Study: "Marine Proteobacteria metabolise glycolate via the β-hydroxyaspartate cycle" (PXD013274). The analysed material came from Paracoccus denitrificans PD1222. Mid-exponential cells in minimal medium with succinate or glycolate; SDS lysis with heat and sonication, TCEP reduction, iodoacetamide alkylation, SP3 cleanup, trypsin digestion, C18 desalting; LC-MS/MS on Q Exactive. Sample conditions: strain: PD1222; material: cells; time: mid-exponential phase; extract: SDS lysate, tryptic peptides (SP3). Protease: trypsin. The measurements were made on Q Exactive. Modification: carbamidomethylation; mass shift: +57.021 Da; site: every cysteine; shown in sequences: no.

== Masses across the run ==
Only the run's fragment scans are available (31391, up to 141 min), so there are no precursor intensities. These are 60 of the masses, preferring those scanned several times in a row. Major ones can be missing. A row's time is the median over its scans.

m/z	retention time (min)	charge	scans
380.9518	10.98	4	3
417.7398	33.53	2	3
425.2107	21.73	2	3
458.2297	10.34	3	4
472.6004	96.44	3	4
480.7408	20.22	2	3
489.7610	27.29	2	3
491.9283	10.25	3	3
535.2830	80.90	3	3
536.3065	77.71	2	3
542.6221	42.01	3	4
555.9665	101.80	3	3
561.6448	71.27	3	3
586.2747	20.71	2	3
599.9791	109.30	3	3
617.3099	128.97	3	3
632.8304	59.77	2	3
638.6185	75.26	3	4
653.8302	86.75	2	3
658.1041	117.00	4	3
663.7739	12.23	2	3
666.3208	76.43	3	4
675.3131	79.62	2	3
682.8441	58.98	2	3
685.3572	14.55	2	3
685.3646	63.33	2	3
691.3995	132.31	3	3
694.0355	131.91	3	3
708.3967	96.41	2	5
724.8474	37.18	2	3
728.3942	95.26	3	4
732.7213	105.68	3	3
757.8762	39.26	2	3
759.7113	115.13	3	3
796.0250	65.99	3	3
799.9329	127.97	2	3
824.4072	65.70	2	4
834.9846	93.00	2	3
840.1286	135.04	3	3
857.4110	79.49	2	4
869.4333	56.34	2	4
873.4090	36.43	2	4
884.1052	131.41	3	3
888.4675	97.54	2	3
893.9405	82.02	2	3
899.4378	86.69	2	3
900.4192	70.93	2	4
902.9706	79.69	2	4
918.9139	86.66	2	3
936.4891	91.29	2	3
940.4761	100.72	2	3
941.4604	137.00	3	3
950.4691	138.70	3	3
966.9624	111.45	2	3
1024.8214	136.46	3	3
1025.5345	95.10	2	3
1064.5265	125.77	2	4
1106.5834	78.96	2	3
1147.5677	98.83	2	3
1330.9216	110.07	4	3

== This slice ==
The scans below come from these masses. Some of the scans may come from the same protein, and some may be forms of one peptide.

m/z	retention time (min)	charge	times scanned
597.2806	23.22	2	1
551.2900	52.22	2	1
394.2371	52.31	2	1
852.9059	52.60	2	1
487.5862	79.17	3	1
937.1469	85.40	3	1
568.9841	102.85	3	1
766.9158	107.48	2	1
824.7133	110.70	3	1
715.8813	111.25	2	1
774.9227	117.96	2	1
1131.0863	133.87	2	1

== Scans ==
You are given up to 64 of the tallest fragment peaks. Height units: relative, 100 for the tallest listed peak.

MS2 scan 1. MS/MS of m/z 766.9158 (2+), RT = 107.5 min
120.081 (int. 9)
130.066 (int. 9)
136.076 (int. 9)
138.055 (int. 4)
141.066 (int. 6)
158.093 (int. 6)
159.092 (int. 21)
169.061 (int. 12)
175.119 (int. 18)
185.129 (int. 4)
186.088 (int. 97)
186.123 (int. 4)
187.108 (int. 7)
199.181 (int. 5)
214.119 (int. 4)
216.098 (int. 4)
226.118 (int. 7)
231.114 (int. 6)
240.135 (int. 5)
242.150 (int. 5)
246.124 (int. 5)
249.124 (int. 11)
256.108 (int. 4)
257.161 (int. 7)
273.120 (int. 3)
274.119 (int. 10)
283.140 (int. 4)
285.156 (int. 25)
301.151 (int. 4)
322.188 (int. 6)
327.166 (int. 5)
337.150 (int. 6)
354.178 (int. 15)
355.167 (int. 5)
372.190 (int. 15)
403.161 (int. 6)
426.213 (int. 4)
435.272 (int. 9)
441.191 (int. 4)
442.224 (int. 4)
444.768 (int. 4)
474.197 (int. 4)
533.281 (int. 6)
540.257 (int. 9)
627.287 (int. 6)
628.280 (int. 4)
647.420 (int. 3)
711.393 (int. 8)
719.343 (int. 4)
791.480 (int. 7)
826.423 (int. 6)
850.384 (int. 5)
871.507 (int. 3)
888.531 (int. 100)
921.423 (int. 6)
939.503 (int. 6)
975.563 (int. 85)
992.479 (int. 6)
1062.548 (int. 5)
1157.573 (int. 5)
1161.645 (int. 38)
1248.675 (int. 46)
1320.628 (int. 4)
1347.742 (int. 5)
Candidates:
1. ANVSWSPGSLVLFR - secure, 99%
From: ABC transporter related protein (Pden_4066, A1B9D8)
Matched peaks: 888.53 (y8), 186.09 (b2), 975.56 (y9), 1248.68 (y11), 1161.65 (y10), 285.16 (b3), 159.09 (immonium W), 175.12 (y1), 354.18 (b4-H2O), 372.19 (b4), 169.06 (b2-NH3), 274.12 (int SW), 120.08 (immonium F), 435.27 (y3), 540.26 (b5-H2O), 187.11 (int VS), 791.48 (y7), 257.16 (a3), 627.29 (b6-H2O), 322.19 (y2), 158.09 (a2), 246.12 (int SW-CO), 1347.74 (y12), 444.77 (y8(2+)), 186.12 (int NV-CO), 283.14 (int NVS-H2O), 214.12 (int NV), 301.15 (int NVS), 256.11 (int SW-H2O), 647.42 (y5), 871.51 (y8-NH3)
Probable second peptide in the scan: EFSGAVWAEYSMLDGQLTHR, 3+, precursor 766.36. Ions: 711.39 (y6), 826.42 (y7), 939.50 (y8), 1157.57 (y10)

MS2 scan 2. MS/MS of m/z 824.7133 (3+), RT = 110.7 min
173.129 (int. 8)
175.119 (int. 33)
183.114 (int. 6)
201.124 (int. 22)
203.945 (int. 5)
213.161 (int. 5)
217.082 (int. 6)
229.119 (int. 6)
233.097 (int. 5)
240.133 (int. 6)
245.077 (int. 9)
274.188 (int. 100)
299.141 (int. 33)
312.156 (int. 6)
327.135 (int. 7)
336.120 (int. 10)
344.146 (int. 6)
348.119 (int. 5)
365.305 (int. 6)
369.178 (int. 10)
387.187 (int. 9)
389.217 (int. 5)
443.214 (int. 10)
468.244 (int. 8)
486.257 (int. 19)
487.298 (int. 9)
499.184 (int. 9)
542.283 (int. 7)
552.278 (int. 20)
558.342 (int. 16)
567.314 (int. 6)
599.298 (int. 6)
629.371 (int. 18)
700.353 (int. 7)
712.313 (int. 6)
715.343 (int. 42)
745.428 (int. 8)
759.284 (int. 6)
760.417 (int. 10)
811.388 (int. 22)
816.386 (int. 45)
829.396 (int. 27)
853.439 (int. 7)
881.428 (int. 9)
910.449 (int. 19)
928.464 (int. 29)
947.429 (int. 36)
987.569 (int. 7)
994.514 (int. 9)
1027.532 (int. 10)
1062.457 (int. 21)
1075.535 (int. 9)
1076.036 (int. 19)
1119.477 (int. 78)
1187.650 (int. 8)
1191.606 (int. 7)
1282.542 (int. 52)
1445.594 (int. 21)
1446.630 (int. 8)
Candidates:
1. VTEGVVDEVVYYGDMTYYDVR - secure, 99%
From: ABC transporter related protein (Pden_4066, A1B9D8)
Matched peaks: 274.19 (y2), 1119.48 (y9), 1282.54 (y10), 816.39 (y6), 715.34 (y5), 947.43 (y7), 175.12 (y1), 299.14 (int YY-CO), 928.46 (b9), 829.40 (b8), 811.39 (b8-H2O), 201.12 (b2), 1062.46 (y8), 1445.59 (y11), 552.28 (y4), 486.26 (b5), 910.45 (b9-H2O), 443.21 (int VVDE), 1027.53 (b10), 336.12 (int YGD), 369.18 (b4-H2O), 499.18 (int YYGD), 245.08 (int DE), 387.19 (b4), 173.13 (a2), 468.24 (b5-H2O), 700.35 (b7), 327.14 (int YY), 183.11 (b2-H2O), 567.31 (b6-H2O), 312.16 (b3-H2O), 344.15 (int VDE), 217.08 (int DE-CO), 229.12 (int EV), 389.22 (y3), 233.10 (int MT)

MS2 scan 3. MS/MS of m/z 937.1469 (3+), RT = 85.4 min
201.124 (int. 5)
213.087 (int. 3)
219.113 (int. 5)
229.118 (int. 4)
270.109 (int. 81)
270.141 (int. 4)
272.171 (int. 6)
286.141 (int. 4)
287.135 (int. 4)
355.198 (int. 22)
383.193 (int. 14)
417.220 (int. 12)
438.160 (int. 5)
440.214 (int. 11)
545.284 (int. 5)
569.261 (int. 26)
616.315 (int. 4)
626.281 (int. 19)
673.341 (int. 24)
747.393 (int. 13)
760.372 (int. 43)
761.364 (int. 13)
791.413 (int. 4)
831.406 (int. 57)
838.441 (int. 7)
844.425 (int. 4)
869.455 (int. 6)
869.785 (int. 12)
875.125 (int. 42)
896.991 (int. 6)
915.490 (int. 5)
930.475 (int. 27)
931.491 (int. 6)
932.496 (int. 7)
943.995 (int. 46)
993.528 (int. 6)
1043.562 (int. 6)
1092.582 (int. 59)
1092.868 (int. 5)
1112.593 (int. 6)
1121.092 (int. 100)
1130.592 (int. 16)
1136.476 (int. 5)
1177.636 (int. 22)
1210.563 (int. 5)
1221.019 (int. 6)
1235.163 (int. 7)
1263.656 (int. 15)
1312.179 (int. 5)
Candidates:
1. ADPGDLGPTVGFRPEAVSLVASGAQGANR - secure, 99%
From: ABC transporter related protein (Pden_4066, A1B9D8)
Matched peaks: 1121.09 (y23(2+)), 270.11 (int DPG), 1092.58 (y22(2+)), 831.41 (y9), 944.00 (y19(2+)), 760.37 (y8), 875.13 (y27(3+)), 930.48 (y10), 569.26 (b6), 673.34 (y7), 1177.64 (y24(2+)), 355.20 (int GPTV), 626.28 (b7), 1130.59 (y12), 1263.66 (y26(2+)), 383.19 (int PGDL), 417.22 (y4), 440.21 (int PGDLG), 1235.16 (y25(2+)), 1112.59 (y12-H2O), 931.49 (b19-H2O(2+)), 1043.56 (y11), 993.53 (y20(2+)), 438.16 (b5-H2O), 201.12 (int TV), 915.49 (y18(2+)), 545.28 (y5), 1312.18 (y27(2+)), 287.14 (int ASGA), 229.12 (int DL), 286.14 (int GDL), 616.32 (y6), 213.09 (int DP)

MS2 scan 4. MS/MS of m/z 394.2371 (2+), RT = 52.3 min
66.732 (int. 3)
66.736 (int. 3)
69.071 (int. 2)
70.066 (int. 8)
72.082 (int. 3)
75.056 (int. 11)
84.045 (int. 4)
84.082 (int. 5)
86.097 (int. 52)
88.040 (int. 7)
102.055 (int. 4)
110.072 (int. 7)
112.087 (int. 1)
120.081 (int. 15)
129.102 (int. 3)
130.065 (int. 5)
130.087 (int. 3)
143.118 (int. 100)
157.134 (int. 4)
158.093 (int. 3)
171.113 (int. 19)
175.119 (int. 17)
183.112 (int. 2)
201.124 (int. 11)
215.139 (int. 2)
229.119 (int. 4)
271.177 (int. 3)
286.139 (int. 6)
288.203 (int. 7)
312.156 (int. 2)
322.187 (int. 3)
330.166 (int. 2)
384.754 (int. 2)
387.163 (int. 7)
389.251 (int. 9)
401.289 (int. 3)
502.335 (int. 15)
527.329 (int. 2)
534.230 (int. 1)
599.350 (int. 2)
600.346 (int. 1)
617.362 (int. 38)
Candidates:
1. GIDLTIR - probable, 90%
From: ABC transporter related protein (Pden_4066, A1B9D8)
Matched peaks: 143.12 (a2), 86.10 (immonium L/I), 617.36 (y5), 171.11 (b2), 175.12 (y1), 502.34 (y4), 201.12 (int ID-CO), 389.25 (y3), 288.20 (y2), 88.04 (immonium D), 286.14 (b3), 229.12 (int ID), 271.18 (y2-NH3), 158.09 (y1-NH3), 599.35 (y5-H2O), 330.17 (int DLT), 312.16 (int DLT-H2O), 215.14 (int LT), 112.09 (immonium R-NH3)

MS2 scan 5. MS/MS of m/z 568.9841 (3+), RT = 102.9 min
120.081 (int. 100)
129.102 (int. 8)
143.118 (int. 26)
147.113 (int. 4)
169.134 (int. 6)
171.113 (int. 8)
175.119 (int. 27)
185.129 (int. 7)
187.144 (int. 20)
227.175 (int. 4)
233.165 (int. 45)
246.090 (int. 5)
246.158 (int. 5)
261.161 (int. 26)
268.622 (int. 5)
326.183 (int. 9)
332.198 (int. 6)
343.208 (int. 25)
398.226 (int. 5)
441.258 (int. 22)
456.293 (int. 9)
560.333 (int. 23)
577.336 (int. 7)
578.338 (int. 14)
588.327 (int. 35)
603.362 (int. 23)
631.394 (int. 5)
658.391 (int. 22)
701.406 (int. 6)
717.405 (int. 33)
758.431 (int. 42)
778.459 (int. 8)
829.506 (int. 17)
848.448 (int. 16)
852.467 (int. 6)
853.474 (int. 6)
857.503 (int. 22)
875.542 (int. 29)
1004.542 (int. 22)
Candidates:
1. RVANFIGVMNFLPAR - secure, 99%
From: ABC transporter related protein (Pden_4066, A1B9D8)
Matched peaks: 120.08 (immonium F), 233.17 (int FI-CO), 758.43 (b7), 588.33 (b5), 717.41 (y6), 175.12 (y1), 143.12 (int VA-CO), 261.16 (int FI), 343.21 (y3), 560.33 (a5), 603.36 (y5), 857.50 (b8), 441.26 (b4), 1004.54 (y9), 829.51 (a8), 848.45 (y7), 456.29 (y4), 326.18 (y3-NH3), 171.11 (int VA), 701.41 (b6), 246.09 (int MN), 246.16 (y2)

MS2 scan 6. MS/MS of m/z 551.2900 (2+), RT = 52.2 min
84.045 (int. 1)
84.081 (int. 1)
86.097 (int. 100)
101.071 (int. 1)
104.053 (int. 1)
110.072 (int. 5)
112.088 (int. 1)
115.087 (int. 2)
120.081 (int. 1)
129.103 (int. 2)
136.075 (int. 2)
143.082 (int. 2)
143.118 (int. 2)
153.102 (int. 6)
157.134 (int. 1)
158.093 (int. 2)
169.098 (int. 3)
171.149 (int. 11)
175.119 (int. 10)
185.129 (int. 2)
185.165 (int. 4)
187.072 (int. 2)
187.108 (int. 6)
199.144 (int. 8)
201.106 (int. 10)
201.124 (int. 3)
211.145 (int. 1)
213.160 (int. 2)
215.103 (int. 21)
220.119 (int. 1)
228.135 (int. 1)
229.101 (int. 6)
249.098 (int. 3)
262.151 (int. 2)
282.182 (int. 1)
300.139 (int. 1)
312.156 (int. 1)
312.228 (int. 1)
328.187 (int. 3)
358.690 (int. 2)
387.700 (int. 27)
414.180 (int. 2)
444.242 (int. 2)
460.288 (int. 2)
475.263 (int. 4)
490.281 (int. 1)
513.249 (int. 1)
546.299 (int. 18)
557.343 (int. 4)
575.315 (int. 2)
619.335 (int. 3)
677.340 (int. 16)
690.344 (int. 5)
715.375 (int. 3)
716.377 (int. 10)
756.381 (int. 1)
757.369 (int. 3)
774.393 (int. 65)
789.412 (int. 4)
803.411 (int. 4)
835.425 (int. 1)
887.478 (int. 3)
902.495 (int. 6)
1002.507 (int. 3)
Candidates:
1. VDIPMANVSR - secure, 99%
From: ABC transporter related protein (Pden_4066, A1B9D8)
Matched peaks: 86.10 (immonium L/I), 774.39 (y7), 387.70 (y7(2+)), 215.10 (b2), 546.30 (y5), 677.34 (y6), 201.11 (int PM-CO), 175.12 (y1), 187.11 (a2), 229.10 (int PM), 475.26 (y4), 887.48 (y8), 757.37 (y7-NH3), 1002.51 (y9), 328.19 (b3), 262.15 (y2), 444.24 (y8(2+)), 414.18 (int PMAN), 158.09 (y1-NH3), 300.14 (int PMA), 513.25 (int PMANV), 112.09 (immonium R-NH3), 756.38 (y7-H2O), 211.15 (int IP), 104.05 (immonium M)
Probable second peptide in the scan: VVLVDDSVVR, 2+, precursor 550.82. Ions: 199.14 (b2), 312.23 (b3), 460.29 (y4), 575.32 (y5), 690.34 (y6), 789.41 (y7), 902.50 (y8)

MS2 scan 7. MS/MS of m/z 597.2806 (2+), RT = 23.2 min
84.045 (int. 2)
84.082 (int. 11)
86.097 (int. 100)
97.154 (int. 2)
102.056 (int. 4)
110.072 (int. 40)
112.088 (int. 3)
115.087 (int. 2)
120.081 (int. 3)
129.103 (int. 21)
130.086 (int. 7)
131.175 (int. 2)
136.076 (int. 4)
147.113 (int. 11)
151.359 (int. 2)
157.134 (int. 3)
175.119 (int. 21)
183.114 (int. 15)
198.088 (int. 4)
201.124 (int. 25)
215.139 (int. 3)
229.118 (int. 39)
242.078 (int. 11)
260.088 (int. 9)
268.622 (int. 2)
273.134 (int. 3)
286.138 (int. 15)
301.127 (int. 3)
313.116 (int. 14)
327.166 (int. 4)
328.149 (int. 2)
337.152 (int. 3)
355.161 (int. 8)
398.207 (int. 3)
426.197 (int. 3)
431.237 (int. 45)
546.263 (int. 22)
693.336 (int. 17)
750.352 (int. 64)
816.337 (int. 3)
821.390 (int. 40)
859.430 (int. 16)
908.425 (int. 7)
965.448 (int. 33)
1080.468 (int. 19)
Candidates:
1. LDGSAGFDGQAR - secure, 99%
From: ABC transporter related protein (Pden_4066, A1B9D8)
Matched peaks: 86.10 (immonium L/I), 750.35 (y7), 431.24 (y4), 821.39 (y8), 229.12 (b2), 965.45 (y10), 201.12 (a2), 546.26 (y5), 175.12 (y1), 1080.47 (y11), 693.34 (y6), 286.14 (b3), 242.08 (int DGS-H2O), 260.09 (int DGS), 355.16 (b4-H2O), 908.43 (y9), 120.08 (immonium F), 426.20 (b5-H2O), 112.09 (immonium R-NH3), 84.05 (immonium Q-NH3)

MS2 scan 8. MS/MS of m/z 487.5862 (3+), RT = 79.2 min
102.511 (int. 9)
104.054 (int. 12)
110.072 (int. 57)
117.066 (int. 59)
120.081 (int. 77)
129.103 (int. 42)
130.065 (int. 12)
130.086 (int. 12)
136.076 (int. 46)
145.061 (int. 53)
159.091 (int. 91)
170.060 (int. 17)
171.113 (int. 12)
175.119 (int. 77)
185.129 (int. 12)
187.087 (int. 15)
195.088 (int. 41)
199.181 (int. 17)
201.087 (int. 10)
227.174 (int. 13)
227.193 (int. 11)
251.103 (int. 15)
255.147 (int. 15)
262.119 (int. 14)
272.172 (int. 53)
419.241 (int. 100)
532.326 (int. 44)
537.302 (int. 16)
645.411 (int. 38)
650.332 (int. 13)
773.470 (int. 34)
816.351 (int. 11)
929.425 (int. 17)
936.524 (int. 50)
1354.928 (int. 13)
Candidates:
1. SGWGHYQLIFPR - secure, 99%
From: histidine kinase (Pden_1771, A1B2X4)
Matched peaks: 419.24 (y3), 159.09 (immonium W), 175.12 (y1), 120.08 (immonium F), 117.07 (a2), 110.07 (immonium H), 272.17 (y2), 145.06 (b2), 936.52 (y7), 136.08 (immonium Y), 532.33 (y4), 195.09 (int GH), 645.41 (y5), 773.47 (y6), 199.18 (int LI-CO), 929.43 (b8), 537.30 (y8(2+)), 255.15 (y2-NH3), 227.17 (int LI), 650.33 (y10-NH3(2+)), 816.35 (b7)

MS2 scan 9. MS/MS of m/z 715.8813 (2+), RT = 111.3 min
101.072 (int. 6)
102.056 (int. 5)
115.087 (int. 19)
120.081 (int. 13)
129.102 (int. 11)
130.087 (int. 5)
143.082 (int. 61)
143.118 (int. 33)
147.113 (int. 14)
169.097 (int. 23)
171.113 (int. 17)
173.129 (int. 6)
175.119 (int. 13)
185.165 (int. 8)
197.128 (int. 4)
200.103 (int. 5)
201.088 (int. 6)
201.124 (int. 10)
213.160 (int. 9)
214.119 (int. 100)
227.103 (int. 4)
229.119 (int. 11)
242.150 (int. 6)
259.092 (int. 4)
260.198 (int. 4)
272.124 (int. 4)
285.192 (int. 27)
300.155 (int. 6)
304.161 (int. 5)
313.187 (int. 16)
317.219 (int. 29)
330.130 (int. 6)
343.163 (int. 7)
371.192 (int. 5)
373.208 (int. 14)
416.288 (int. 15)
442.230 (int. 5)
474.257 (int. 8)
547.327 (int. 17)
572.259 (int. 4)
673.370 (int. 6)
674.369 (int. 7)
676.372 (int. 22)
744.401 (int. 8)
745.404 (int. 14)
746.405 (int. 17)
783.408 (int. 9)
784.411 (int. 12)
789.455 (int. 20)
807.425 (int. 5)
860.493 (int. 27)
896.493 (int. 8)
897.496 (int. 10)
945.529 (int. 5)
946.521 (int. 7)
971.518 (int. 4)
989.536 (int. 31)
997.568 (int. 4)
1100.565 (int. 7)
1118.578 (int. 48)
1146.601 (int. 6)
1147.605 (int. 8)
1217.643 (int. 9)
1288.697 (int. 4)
Candidates:
1. AAAVEEALEMVGLK - secure, 99%
From: ABC transporter related protein (Pden_4066, A1B9D8)
Matched peaks: 214.12 (b3), 143.08 (b2), 1118.58 (y10), 143.12 (int AV-CO), 989.54 (y9), 317.22 (y3), 285.19 (a4), 860.49 (y8), 676.37 (y6), 789.46 (y7), 115.09 (a2), 547.33 (y5), 171.11 (int AV), 313.19 (b4), 416.29 (y4), 147.11 (y1), 229.12 (int VE), 129.10 (y1-H2O), 201.12 (int VE-CO), 1217.64 (y11), 1100.57 (y10-H2O), 242.15 (int AAV), 300.16 (int AVE), 330.13 (int EEA), 201.09 (int EA), 130.09 (y1-NH3), 102.06 (immonium E), 442.23 (b5), 371.19 (int AAVE), 260.20 (y2), 971.52 (y9-H2O), 259.09 (int EE)

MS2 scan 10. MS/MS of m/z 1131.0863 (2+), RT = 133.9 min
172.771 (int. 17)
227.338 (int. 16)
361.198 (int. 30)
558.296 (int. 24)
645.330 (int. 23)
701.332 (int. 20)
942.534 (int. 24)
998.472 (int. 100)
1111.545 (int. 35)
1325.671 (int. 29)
Candidates:
1. EVADPLGLELILPAEPGADWR - uncertain, 60%
2. none of these - uncertain, 40%
From: histidine kinase (Pden_1771, A1B2X4), if the peptide is right
Matched peaks: 998.47 (y9), 1111.55 (y10), 361.20 (y2), 701.33 (y6)

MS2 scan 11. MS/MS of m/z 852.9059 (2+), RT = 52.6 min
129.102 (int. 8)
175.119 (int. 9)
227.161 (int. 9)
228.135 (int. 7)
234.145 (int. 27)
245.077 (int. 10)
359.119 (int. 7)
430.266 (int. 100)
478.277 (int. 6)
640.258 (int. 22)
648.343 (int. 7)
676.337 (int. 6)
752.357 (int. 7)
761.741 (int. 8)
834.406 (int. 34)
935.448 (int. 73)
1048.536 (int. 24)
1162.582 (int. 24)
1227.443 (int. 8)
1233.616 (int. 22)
Candidates:
1. GGIDEANITGESMPVSK - secure, 99%
From: Heavy metal translocating P-type ATPase (Pden_3297, A1B781)
Matched peaks: 430.27 (y4), 935.45 (y9), 834.41 (y8), 234.15 (y2), 1048.54 (y10), 1162.58 (y11), 640.26 (b7-NH3), 1233.62 (y12), 245.08 (int DE), 129.10 (y1-H2O), 648.34 (y6), 752.36 (b8-H2O), 228.14 (b3)

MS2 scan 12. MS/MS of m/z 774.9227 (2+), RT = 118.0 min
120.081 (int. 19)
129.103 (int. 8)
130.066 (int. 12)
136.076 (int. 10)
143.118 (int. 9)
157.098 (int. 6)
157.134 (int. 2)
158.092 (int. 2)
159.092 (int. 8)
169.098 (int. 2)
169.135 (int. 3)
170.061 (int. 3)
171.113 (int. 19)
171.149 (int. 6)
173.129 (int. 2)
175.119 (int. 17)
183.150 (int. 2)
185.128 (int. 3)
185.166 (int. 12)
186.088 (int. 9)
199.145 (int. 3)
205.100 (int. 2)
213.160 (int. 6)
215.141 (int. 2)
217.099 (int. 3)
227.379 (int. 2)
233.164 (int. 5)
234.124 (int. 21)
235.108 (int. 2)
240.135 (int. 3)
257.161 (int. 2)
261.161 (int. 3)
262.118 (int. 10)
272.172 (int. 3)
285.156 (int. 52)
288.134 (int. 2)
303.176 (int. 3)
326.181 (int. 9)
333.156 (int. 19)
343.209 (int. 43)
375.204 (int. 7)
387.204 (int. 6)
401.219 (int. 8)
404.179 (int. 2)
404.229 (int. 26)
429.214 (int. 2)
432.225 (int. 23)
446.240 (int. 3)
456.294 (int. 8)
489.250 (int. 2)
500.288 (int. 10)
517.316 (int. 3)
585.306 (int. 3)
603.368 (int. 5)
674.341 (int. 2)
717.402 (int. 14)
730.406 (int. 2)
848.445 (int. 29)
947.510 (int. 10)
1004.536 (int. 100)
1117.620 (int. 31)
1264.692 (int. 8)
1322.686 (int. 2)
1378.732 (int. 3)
Relative to scan 5, this peptide measures about 156.10 Da lighter. The peaks in common include that scan's y1, y3, y4, y5, y6, y7 and y9. Moved by the same mass: that scan's b4 to 285.16 (b3 here), b5 to 432.23 (b4 here).
Candidates:
1. VANFIGVMNFLPAR - secure, 99%
From: ABC transporter related protein (Pden_4066, A1B9D8)
Matched peaks: 1004.54 (y9), 285.16 (b3), 343.21 (y3), 1117.62 (y10), 848.45 (y7), 404.23 (a4), 432.23 (b4), 234.12 (int NF-CO), 171.11 (b2), 120.08 (immonium F), 333.16 (int ANF), 175.12 (y1), 717.40 (y6), 262.12 (int NF), 947.51 (y8), 186.09 (int AN), 326.18 (y3-NH3), 143.12 (a2), 1264.69 (y11), 129.10 (int GV-CO), 456.29 (y4), 375.20 (int NFI), 157.10 (int GV), 603.37 (y5), 233.16 (int FI-CO), 446.24 (int ANFI), 1378.73 (y12), 585.31 (b6-NH3), 261.16 (int FI), 169.10 (int PA), 257.16 (a3), 158.09 (y1-NH3)

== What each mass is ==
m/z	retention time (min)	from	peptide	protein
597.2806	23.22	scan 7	LDGSAGFDGQAR	ABC transporter related protein (A1B9D8)
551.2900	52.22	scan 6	VDIPMANVSR	ABC transporter related protein (A1B9D8)
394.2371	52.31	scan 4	GIDLTIR	ABC transporter related protein (A1B9D8)
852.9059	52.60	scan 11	GGIDEANITGESMPVSK	Heavy metal translocating P-type ATPase (A1B781)
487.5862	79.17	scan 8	SGWGHYQLIFPR	histidine kinase (A1B2X4)
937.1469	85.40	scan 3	ADPGDLGPTVGFRPEAVSLVASGAQGANR	ABC transporter related protein (A1B9D8)
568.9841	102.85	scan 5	RVANFIGVMNFLPAR	ABC transporter related protein (A1B9D8)
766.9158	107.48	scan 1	ANVSWSPGSLVLFR	ABC transporter related protein (A1B9D8)
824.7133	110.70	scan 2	VTEGVVDEVVYYGDMTYYDVR	ABC transporter related protein (A1B9D8)
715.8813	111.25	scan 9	AAAVEEALEMVGLK	ABC transporter related protein (A1B9D8)
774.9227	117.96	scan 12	VANFIGVMNFLPAR	ABC transporter related protein (A1B9D8)
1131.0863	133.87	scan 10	EVADPLGLELILPAEPGADWR (uncertain)	histidine kinase (A1B2X4), if the peptide is right

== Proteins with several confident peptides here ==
- Scans 1, 2, 3, 4, 5, 6, 7, 9 and 12: 9 peptides of ABC transporter related protein (Pden_4066, A1B9D8). These scans cover residues 33-39, 123-136, 241-255, 274-345 and 366-379 of its 379 residues.